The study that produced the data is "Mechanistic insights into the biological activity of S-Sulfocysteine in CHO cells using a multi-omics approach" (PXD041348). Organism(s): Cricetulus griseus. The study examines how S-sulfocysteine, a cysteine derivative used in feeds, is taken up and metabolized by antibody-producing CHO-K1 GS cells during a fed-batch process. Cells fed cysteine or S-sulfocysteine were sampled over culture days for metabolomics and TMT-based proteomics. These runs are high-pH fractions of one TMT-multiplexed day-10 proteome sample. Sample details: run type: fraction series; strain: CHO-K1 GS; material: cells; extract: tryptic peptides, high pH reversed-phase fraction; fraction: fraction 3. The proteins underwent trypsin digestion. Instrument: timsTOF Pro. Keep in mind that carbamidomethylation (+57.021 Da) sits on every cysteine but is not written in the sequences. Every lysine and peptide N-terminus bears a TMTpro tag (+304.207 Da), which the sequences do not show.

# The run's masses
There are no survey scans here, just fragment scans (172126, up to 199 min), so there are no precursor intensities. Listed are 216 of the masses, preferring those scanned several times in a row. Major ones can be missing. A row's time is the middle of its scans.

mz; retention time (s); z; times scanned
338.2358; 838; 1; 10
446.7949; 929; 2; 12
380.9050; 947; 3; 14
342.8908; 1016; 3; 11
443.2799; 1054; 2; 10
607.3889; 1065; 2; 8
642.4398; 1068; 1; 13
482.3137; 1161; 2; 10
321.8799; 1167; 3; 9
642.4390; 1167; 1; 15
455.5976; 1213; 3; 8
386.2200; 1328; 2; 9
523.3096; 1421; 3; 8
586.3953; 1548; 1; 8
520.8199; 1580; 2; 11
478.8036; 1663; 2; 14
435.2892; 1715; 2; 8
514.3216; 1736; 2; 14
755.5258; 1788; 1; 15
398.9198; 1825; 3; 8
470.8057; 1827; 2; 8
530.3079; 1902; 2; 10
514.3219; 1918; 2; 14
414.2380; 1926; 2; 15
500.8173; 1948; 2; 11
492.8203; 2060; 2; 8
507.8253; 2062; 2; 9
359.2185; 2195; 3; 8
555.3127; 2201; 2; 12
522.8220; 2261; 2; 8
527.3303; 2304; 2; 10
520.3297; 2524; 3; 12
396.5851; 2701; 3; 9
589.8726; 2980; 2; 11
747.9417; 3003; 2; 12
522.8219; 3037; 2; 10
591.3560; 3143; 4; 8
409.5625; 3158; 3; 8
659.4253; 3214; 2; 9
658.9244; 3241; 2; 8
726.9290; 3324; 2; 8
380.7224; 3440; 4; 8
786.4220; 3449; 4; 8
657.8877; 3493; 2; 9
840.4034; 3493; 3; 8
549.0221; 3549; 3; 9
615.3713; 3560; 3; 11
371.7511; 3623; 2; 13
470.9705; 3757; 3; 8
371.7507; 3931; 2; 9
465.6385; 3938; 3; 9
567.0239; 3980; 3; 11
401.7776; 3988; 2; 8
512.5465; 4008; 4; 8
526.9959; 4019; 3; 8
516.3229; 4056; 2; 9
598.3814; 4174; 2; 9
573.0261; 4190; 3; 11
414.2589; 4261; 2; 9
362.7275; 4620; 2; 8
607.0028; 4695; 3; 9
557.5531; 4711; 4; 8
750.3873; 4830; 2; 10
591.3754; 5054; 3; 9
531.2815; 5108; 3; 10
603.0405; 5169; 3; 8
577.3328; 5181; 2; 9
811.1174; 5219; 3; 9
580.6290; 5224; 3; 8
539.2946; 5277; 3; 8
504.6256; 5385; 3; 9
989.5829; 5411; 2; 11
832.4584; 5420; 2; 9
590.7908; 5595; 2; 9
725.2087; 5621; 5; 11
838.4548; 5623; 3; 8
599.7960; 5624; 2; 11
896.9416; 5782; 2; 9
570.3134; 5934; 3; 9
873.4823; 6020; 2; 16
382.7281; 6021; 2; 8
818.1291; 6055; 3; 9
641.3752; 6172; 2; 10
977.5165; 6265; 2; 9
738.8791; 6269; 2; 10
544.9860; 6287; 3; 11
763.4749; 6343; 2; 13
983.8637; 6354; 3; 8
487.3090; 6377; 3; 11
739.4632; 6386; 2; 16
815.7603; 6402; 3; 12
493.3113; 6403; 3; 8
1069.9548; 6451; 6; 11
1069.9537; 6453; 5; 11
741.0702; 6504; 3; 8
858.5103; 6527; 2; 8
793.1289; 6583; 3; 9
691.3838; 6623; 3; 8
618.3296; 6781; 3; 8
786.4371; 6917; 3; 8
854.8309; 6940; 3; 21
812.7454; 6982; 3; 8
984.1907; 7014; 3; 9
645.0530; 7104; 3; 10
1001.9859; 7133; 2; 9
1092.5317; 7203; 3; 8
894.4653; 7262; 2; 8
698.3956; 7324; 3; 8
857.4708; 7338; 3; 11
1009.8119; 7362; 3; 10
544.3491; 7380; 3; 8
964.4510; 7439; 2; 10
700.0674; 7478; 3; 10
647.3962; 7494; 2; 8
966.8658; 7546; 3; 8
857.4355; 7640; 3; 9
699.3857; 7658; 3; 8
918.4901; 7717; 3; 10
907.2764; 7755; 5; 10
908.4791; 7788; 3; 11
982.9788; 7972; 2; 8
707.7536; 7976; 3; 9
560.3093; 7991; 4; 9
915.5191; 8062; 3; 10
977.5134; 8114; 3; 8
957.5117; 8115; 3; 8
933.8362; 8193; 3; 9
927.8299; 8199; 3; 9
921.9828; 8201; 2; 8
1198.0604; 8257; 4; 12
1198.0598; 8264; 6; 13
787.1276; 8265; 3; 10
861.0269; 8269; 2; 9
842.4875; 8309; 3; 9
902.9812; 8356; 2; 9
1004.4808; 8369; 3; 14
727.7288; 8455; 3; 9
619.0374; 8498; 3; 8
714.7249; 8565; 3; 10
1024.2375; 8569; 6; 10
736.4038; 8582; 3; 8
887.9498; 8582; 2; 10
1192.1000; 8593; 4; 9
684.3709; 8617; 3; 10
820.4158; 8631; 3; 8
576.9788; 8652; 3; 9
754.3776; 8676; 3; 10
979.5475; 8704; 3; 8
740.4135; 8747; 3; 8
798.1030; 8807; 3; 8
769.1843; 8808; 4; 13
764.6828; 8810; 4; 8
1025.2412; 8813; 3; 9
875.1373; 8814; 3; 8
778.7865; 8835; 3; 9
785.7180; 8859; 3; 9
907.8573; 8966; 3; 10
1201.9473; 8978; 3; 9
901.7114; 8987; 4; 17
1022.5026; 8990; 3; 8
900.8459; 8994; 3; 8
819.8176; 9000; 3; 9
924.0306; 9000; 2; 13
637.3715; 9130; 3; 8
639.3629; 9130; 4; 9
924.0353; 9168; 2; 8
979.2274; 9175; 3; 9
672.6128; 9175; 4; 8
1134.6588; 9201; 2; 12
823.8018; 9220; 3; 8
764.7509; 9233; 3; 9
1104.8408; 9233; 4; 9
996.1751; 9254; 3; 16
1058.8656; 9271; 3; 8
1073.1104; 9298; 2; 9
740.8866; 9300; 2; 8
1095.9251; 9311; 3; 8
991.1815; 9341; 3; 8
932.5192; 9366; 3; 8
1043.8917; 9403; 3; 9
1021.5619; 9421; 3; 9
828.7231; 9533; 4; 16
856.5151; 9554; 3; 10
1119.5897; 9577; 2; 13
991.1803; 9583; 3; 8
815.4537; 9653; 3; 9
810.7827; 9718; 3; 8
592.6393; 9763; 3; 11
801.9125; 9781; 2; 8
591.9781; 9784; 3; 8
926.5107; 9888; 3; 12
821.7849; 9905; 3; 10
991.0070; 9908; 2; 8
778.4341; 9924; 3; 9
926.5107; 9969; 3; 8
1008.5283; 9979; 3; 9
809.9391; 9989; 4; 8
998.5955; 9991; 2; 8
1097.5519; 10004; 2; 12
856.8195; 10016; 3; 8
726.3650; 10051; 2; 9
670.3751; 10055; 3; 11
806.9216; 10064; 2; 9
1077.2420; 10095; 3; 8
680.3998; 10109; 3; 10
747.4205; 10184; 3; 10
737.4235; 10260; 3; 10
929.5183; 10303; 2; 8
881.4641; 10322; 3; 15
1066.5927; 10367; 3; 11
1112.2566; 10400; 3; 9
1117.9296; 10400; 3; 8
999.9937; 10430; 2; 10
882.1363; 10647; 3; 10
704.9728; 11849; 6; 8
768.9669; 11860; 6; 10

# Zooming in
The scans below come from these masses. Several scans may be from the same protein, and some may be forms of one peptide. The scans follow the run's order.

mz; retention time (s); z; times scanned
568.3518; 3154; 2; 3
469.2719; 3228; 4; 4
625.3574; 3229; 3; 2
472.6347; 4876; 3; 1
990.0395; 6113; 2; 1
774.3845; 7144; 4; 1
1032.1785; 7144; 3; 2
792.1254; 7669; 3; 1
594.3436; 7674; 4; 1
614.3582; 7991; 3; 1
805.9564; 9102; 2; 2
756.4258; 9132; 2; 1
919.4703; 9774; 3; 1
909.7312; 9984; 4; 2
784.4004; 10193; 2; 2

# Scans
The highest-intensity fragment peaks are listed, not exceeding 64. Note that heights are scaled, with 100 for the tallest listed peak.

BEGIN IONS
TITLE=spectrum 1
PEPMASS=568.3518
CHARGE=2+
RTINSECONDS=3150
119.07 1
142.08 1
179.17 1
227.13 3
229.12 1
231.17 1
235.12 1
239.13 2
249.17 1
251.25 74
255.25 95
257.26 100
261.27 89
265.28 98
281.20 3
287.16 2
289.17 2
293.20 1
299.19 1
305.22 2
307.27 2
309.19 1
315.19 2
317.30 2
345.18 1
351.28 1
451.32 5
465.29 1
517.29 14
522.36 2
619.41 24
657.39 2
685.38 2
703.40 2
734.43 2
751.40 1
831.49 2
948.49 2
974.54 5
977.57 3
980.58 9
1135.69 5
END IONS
Interpreted peaks: none
Sequence: unidentified

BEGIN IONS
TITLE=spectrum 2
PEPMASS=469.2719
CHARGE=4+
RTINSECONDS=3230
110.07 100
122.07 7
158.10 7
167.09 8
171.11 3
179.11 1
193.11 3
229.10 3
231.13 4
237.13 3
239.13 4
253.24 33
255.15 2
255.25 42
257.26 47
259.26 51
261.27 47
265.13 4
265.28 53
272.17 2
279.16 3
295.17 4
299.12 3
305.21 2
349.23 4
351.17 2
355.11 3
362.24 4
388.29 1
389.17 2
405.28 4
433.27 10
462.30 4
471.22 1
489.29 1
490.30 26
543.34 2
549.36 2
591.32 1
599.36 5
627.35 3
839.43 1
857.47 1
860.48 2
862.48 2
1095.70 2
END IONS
Interpreted peaks:
m/z 110.07: H immonium
m/z 255.15: y2-NH3
m/z 272.17: y2
m/z 305.21: tag ion
m/z 362.24: b1
m/z 405.28: a2
m/z 433.27: b2
m/z 462.30: a3
m/z 490.30: b3
m/z 599.36: a4
m/z 627.35: b4
m/z 857.47: b6
Sequence: GAGHMVPTDKPR
Assignment confidence: confident, 99%
Close rivals: none

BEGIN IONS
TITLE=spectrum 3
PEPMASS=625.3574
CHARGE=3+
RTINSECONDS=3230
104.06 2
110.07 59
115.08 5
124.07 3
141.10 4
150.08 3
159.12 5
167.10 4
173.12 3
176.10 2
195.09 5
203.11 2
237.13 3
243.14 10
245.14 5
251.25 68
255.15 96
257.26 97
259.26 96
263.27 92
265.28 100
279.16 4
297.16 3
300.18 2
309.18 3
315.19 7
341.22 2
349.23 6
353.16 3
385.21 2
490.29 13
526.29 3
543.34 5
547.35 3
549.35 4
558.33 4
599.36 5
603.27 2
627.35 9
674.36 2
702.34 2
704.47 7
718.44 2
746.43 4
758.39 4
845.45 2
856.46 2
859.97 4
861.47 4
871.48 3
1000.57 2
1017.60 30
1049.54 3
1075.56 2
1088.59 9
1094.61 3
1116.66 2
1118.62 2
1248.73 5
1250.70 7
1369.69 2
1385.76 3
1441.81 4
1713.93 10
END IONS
Interpreted peaks:
m/z 110.07: H immonium
m/z 490.29: b3
m/z 599.36: a4
m/z 627.35: b4
m/z 704.47: y3
m/z 758.39: b5
m/z 1000.57: y6-NH3
m/z 1017.60: y6
m/z 1116.66: y7
Sequence: GAGHMVPTDKPR
Assignment confidence: confident, 99%
Close rivals: none

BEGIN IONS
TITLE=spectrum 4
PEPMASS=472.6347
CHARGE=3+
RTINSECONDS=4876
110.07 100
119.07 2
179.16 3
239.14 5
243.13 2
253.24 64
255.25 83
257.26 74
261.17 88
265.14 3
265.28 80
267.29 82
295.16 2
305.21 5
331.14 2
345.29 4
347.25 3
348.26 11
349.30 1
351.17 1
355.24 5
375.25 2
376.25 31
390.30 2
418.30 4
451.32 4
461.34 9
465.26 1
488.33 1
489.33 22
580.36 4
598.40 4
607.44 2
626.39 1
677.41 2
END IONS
Interpreted peaks:
m/z 110.07: H immonium
m/z 305.21: tag ion
m/z 348.26: a1
m/z 376.25: b1
m/z 451.32: y1
m/z 461.34: a2
m/z 489.33: b2
m/z 580.36: y2
m/z 598.40: a3
m/z 626.39: b3
m/z 677.41: y3
Sequence: ALHIPEK
Assignment confidence: confident, 98%
Close rivals: none

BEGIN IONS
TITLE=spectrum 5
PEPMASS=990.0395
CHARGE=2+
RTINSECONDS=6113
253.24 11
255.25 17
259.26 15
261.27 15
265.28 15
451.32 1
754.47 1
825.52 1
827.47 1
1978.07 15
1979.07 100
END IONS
Interpreted peaks:
m/z 451.32: y1
m/z 754.47: y4
m/z 825.52: y5
m/z 1979.07: prec
Sequence: YGESGEQVAGFVK
Assignment confidence: fairly confident, 90%
Close rivals: none

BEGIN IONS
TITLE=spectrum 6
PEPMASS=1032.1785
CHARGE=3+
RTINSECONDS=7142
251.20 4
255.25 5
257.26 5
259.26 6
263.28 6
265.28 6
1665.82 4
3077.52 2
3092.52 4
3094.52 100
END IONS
Interpreted peaks:
m/z 1665.82: b8
m/z 3094.52: prec
Sequence: CNFYDNKDPECVNNLLEVSR
Assignment confidence: tentative, 60%
Close rivals: something unlisted - tentative, 40%

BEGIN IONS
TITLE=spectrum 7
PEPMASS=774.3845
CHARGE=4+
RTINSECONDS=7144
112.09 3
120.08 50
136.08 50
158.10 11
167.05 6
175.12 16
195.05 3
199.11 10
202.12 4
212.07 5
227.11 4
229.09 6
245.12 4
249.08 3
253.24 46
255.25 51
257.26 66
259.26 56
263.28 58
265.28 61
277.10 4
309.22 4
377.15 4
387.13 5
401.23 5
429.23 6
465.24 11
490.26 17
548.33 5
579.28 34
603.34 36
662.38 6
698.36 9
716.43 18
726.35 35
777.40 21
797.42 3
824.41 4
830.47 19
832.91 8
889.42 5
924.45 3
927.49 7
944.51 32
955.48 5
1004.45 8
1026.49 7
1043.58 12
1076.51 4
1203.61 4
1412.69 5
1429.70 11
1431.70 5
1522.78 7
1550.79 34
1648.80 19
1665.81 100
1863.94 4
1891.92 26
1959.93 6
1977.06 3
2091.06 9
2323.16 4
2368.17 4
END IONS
Interpreted peaks:
m/z 120.08: F immonium
m/z 136.08: Y immonium
m/z 175.12: y1
m/z 229.09: NN internal
m/z 245.12: y2-NH3
m/z 387.13: PEC internal
m/z 429.23: LEVS internal
m/z 465.24: b1
m/z 490.26: y4
m/z 548.33: KD internal
m/z 579.28: b2
m/z 603.34: y5
m/z 662.38: DNK internal
m/z 698.36: a3
m/z 716.43: y6
m/z 726.35: b3
m/z 777.40: DNKD internal
m/z 824.41: b8-H2O^2
m/z 830.47: y7
m/z 889.42: b4
m/z 927.49: y8-NH3
m/z 944.51: y8
m/z 1004.45: b5
m/z 1026.49: b11^2
m/z 1043.58: y9
m/z 1203.61: y10
m/z 1412.69: y12-NH3
m/z 1429.70: y12
m/z 1550.79: b7
m/z 1648.80: b8-NH3
m/z 1665.81: b8
m/z 1891.92: b10
m/z 1977.06: y14
m/z 2091.06: y15
Sequence: CNFYDNKDPECVNNLLEVSR
Assignment confidence: confident, 99%
Close rivals: none

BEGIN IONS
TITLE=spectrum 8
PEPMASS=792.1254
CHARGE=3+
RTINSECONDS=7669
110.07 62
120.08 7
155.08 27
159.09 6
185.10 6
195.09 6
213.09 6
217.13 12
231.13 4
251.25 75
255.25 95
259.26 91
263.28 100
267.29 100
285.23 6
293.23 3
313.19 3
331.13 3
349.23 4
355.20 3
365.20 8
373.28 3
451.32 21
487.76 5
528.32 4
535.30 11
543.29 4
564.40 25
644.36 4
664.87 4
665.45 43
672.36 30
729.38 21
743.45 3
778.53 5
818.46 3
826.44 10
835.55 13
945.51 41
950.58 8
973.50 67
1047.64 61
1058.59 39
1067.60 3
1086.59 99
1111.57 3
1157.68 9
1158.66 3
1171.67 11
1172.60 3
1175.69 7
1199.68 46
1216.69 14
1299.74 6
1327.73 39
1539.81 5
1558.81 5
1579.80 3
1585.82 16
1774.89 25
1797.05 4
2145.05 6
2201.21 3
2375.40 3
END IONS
Interpreted peaks:
m/z 110.07: H immonium
m/z 120.08: F immonium
m/z 213.09: PD internal
m/z 365.20: b4^2
m/z 451.32: y1
m/z 535.30: b2
m/z 564.40: y2
m/z 644.36: a3
m/z 665.45: y3
m/z 672.36: b3
m/z 729.38: b4
m/z 778.53: y4
m/z 826.44: b5
m/z 835.55: y5
m/z 945.51: a6
m/z 950.58: y6
m/z 973.50: b6
m/z 1047.64: y7
m/z 1058.59: a7
m/z 1086.59: b7
m/z 1157.68: y8-H2O
m/z 1158.66: y8-NH3
m/z 1175.69: y8
m/z 1199.68: b8
m/z 1299.74: a9
m/z 1327.73: b9
m/z 1539.81: b11
m/z 1579.80: b12-NH3
Sequence: TEHGPFLIQPDGITLK
Assignment confidence: confident, 99%
Close rivals: none

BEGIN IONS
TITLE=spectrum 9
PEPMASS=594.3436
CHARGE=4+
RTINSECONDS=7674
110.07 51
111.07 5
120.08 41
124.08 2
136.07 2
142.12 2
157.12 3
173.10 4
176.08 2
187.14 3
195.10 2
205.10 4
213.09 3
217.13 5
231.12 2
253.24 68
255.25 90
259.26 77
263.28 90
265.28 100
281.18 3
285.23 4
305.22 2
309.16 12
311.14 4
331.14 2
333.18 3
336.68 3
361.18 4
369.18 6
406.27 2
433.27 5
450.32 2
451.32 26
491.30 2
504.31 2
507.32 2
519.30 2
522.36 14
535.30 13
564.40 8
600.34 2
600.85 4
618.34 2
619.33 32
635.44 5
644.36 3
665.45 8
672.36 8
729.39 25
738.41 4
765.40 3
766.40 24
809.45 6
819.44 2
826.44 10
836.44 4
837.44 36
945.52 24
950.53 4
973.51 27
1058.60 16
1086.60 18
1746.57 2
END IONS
The same neutral mass as scan 8, in a different charge state and at about the same time. The peaks in common include scan 8's b3, b4, b5, b6, b7, y1, y2 and y3.
Interpreted peaks:
m/z 110.07: H immonium
m/z 111.07: H immonium M+1
m/z 120.08: F immonium
m/z 336.68: b3^2
m/z 406.27: b1
m/z 451.32: y1
m/z 507.32: a2
m/z 535.30: b2
m/z 564.40: y2
m/z 600.34: b8^2
m/z 644.36: a3
m/z 665.45: y3
m/z 672.36: b3
m/z 729.39: b4
m/z 826.44: b5
m/z 973.51: b6
m/z 1058.60: a7
m/z 1086.60: b7
Sequence: TEHGPFLIQPDGITLK
Assignment confidence: confident, 99%
Close rivals: none

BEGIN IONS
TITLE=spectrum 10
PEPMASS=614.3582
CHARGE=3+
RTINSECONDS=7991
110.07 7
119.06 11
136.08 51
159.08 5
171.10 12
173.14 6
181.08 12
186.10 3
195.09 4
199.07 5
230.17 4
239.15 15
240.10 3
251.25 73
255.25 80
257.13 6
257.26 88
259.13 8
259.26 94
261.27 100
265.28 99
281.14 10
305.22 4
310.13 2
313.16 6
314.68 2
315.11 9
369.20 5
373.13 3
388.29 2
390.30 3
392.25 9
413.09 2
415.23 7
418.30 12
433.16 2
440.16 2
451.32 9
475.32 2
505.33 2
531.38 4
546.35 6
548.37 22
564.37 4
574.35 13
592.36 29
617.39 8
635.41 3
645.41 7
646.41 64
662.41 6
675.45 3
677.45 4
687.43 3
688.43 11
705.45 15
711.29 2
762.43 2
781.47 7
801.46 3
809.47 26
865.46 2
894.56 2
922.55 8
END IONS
Interpreted peaks:
m/z 136.08: Y immonium
m/z 390.30: a1
m/z 418.30: b1
m/z 451.32: y1
m/z 531.38: b2
m/z 548.37: y2
m/z 646.41: b3
m/z 662.41: y3
m/z 781.47: a4
m/z 809.47: b4
m/z 894.56: a5
m/z 922.55: b5
Sequence: LLDYLQENPK
Assignment confidence: confident, 99%
Close rivals: none

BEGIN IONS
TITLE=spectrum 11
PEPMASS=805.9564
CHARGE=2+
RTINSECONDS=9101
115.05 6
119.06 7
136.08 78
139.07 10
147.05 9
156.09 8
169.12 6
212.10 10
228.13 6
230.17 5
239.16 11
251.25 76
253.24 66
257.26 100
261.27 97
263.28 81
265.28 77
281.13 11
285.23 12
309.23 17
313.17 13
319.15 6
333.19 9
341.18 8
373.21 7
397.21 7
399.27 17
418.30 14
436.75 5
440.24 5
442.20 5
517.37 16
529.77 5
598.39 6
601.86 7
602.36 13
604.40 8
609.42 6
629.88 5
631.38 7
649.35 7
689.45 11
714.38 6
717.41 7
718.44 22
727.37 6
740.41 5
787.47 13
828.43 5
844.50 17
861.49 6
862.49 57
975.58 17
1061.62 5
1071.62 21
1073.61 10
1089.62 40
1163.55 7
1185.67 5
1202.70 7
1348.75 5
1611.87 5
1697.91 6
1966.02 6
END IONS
Interpreted peaks:
m/z 136.08: Y immonium
m/z 228.13: y2-H2O
m/z 418.30: b1
m/z 517.37: b2
m/z 604.40: b3
m/z 718.44: b4
m/z 787.47: b5-H2O
m/z 844.50: b6-H2O
m/z 862.49: b6
m/z 975.58: b7
m/z 1061.62: a8
m/z 1071.62: b8-H2O
m/z 1089.62: b8
m/z 1185.67: b9-NH3
m/z 1202.70: b9
m/z 1348.75: b10-NH3
Sequence: IVSNSGLNIYNL
Assignment confidence: confident, 99%
Close rivals: none

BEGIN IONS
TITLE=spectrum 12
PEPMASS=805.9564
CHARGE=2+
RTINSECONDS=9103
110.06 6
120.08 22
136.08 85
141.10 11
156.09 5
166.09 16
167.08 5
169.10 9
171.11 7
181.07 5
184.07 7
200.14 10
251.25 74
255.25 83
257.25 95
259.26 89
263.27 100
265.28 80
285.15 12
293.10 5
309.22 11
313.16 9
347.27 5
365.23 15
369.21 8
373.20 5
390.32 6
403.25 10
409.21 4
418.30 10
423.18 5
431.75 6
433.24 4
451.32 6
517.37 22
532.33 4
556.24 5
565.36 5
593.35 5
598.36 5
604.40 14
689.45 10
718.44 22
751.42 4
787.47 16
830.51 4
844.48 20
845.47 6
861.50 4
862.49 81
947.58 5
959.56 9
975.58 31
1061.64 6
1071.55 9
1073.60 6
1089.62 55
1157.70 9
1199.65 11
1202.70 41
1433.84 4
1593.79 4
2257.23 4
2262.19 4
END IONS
Same precursor as scan 11 and at about the same time. Recurring here: that scan's b1, b2, b3, b4, b6, b7, b8 and b9.
Interpreted peaks:
m/z 136.08: Y immonium
m/z 285.15: GLN internal
m/z 409.21: y3
m/z 418.30: b1
m/z 517.37: b2
m/z 604.40: b3
m/z 718.44: b4
m/z 787.47: b5-H2O
m/z 844.48: b6-H2O
m/z 845.47: b6-NH3
m/z 862.49: b6
m/z 947.58: a7
m/z 975.58: b7
m/z 1089.62: b8
m/z 1202.70: b9
Sequence: IVSNSGLNIYNL
Assignment confidence: confident, 99%
Close rivals: none

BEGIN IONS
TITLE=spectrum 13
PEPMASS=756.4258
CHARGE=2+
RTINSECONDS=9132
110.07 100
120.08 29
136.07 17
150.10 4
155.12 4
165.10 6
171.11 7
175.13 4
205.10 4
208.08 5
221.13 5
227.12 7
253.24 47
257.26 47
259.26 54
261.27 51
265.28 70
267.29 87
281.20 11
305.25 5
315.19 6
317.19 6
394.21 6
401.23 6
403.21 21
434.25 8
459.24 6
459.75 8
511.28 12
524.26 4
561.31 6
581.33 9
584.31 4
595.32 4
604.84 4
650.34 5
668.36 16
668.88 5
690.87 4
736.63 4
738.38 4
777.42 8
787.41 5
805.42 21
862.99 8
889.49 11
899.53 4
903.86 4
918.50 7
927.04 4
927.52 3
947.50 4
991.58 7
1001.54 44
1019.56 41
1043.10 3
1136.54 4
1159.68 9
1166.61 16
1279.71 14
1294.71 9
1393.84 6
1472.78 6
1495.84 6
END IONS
Interpreted peaks:
m/z 110.07: H immonium
m/z 120.08: F immonium
m/z 434.25: b1
m/z 459.75: b5^2
m/z 581.33: b2
m/z 650.34: b3-H2O
m/z 668.36: b3
m/z 690.87: b9^2
m/z 777.42: a4
m/z 787.41: b4-H2O
m/z 805.42: b4
m/z 918.50: b5
m/z 1001.54: b6-H2O
m/z 1019.56: b6
m/z 1166.61: b7
m/z 1279.71: b8
Sequence: EFSHITFLTI
Assignment confidence: confident, 99%
Close rivals: none

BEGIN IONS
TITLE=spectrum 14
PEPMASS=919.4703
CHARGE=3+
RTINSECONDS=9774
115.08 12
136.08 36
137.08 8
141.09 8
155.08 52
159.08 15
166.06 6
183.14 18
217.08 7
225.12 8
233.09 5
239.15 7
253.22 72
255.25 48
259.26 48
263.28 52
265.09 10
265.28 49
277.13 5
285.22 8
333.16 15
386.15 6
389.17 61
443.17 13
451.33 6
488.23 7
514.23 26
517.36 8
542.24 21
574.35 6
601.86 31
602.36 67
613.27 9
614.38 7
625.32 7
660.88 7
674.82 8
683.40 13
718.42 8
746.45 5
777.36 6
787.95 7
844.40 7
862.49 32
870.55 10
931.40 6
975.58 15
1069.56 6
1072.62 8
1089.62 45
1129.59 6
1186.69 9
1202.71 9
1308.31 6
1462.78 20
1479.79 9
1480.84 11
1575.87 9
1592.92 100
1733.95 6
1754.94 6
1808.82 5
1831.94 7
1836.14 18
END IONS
Compared with scan 11, the neutral mass is about 1145.49 Da heavier. Shared peaks include that scan's b2, b6, b7, b8 and b9.
Interpreted peaks:
m/z 136.08: Y immonium
m/z 217.08: y2-H2O
m/z 386.15: PCAG internal
m/z 389.17: y4
m/z 443.17: PCAGG internal
m/z 488.23: y5
m/z 517.36: b2
m/z 542.24: PCAGGV internal
m/z 862.49: b6
m/z 975.58: b7
m/z 1089.62: b8
m/z 1202.71: b9
m/z 1462.78: b11-NH3
m/z 1479.79: b11
m/z 1575.87: b12-NH3
m/z 1592.92: b12
Sequence: IVSNSGLNIYNLYAPCAGGVPGTD
Assignment confidence: fairly confident, 90%
Close rivals: none

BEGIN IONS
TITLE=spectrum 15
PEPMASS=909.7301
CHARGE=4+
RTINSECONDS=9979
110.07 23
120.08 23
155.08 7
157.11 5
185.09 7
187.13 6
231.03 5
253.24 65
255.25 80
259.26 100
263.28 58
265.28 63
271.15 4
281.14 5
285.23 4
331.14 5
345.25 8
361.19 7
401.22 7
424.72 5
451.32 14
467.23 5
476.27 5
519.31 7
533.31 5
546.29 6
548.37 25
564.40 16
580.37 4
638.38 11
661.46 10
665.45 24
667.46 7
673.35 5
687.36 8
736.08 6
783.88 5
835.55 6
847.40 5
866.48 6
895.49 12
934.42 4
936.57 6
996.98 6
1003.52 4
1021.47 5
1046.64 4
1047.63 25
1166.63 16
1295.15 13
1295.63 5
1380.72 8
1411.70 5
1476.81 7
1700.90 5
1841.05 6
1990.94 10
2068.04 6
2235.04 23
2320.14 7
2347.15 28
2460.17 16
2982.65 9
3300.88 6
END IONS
Compared with scan 8, the neutral mass is about 1261.54 Da heavier. Shared peaks include that scan's y1, y2, y3, y5 and y7. Shifted by that mass: that scan's b4 to 1990.94 (b17 here), b6 to 2235.04 (b19 here).
Interpreted peaks:
m/z 110.07: H immonium
m/z 120.08: F immonium
m/z 451.32: y1
m/z 476.27: b2
m/z 533.31: b3
m/z 564.40: y2
m/z 665.45: y3
m/z 835.55: y5
m/z 847.40: b6
m/z 934.42: b7
m/z 1021.47: b8
m/z 1047.63: y7
m/z 1295.15: b22^2
m/z 1990.94: b17
m/z 2235.04: b19
Sequence: NGGPGCSSLDGFLTEHGPFLIQPDGITLK
Assignment confidence: fairly confident, 90%
Close rivals: none

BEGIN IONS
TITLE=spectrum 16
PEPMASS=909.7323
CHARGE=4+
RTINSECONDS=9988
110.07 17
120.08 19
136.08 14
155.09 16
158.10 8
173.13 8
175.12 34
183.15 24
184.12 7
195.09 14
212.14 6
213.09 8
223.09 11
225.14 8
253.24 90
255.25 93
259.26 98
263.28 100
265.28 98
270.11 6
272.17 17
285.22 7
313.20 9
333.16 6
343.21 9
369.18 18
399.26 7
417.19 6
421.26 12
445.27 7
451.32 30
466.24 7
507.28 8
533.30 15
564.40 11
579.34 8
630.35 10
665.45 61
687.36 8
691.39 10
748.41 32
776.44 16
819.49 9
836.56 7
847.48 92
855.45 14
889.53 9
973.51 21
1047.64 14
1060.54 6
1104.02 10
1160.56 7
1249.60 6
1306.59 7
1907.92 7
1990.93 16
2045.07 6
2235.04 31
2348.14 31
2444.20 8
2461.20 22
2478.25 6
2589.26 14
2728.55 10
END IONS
Same precursor as scan 15 and at about the same time. The peaks in common include that scan's b3, b17, b19, y1, y2, y3 and y7.
Interpreted peaks:
m/z 110.07: H immonium
m/z 120.08: F immonium
m/z 270.11: PDG internal
m/z 451.32: y1
m/z 533.30: b3
m/z 564.40: y2
m/z 579.34: y8-H2O^2
m/z 630.35: b4
m/z 665.45: y3
m/z 687.36: b5
m/z 1047.64: y7
m/z 1249.60: b10
m/z 1306.59: b11
m/z 1990.93: b17
m/z 2235.04: b19
m/z 2348.14: b20
m/z 2444.20: b21-NH3
m/z 2461.20: b21
m/z 2589.26: b22
Sequence: NGGPGCSSLDGFLTEHGPFLIQPDGITLK
Assignment confidence: fairly confident, 90%
Close rivals: none

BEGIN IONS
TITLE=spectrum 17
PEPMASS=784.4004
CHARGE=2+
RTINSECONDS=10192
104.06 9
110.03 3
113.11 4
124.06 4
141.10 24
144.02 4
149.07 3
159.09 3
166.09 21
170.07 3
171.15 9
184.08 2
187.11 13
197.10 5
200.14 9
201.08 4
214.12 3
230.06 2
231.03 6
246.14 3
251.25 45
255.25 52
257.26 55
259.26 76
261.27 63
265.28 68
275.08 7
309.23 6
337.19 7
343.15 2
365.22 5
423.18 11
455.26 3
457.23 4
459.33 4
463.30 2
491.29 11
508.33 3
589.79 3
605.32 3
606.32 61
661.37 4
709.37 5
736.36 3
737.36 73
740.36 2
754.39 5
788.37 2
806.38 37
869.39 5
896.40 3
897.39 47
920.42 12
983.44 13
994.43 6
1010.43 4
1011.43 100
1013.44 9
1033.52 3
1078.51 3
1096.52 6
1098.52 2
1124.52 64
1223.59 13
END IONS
Interpreted peaks:
m/z 104.06: M immonium
m/z 159.09: W immonium
m/z 246.14: y2
m/z 463.30: a1
m/z 491.29: b1
m/z 606.32: b2
m/z 709.37: a3
m/z 737.36: b3
m/z 869.39: a4
m/z 897.39: b4
m/z 983.44: a5
m/z 1011.43: b5
m/z 1096.52: a6
m/z 1124.52: b6
m/z 1223.59: b7
Sequence: WDMCNLVVNL
Assignment confidence: confident, 99%
Close rivals: none

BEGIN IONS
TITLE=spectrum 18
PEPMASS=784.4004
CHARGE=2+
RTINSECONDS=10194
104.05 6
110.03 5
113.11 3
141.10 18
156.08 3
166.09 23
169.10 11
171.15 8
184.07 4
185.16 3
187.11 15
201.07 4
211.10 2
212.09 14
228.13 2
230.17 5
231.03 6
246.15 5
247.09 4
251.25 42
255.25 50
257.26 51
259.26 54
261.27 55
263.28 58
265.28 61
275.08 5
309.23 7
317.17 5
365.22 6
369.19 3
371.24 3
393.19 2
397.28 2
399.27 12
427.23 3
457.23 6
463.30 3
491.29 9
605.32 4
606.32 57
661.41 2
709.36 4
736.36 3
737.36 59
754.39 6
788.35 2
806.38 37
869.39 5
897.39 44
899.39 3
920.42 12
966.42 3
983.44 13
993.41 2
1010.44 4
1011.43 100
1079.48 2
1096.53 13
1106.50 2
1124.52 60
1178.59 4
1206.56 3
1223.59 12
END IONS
The same precursor as scan 17 and at about the same time. Recurring here: scan 17's b1, b2, b3, b4, b5, b6, b7 and y2.
Interpreted peaks:
m/z 104.05: M immonium
m/z 228.13: y2-H2O
m/z 246.15: y2
m/z 463.30: a1
m/z 491.29: b1
m/z 606.32: b2
m/z 709.36: a3
m/z 737.36: b3
m/z 869.39: a4
m/z 897.39: b4
m/z 983.44: a5
m/z 993.41: b5-H2O
m/z 1011.43: b5
m/z 1096.53: a6
m/z 1106.50: b6-H2O
m/z 1124.52: b6
m/z 1206.56: b7-NH3
m/z 1223.59: b7
Sequence: WDMCNLVVNL
Assignment confidence: confident, 99%
Close rivals: none

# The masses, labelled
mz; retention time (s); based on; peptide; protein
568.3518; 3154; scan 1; no label; -
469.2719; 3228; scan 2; GAGHMVPTDKPR; Ctsa
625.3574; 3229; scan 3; GAGHMVPTDKPR; Ctsa
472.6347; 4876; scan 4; ALHIPEK; Ctsa
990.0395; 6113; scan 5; YGESGEQVAGFVK; Ctsa
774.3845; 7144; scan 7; CNFYDNKDPECVNNLLEVSR; Ctsa
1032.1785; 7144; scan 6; CNFYDNKDPECVNNLLEVSR (uncertain); Ctsa, if the peptide is right
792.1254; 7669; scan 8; TEHGPFLIQPDGITLK; Ctsa
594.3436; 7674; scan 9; TEHGPFLIQPDGITLK; Ctsa
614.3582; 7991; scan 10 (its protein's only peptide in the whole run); LLDYLQENPK; Bcl10 (rests on one peptide)
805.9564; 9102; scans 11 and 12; IVSNSGLNIYNL; Ctsa
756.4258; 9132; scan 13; EFSHITFLTI; Ctsa
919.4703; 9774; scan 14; IVSNSGLNIYNLYAPCAGGVPGTD; Ctsa
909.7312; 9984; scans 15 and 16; NGGPGCSSLDGFLTEHGPFLIQPDGITLK; Ctsa
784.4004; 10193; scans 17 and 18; WDMCNLVVNL; Ctsa

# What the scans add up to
- Scans 2, 3, 4, 5, 7, 8, 9, 11, 12, 13, 14, 15, 16, 17 and 18: 10 peptides of Carboxypeptidase (Ctsa, A0A8C2MCT4). These scans cover residues 96-124, 259-302, 362-368, 372-381, 443-465 and 467-478 of its 493 residues. Scan 6 may belong here too.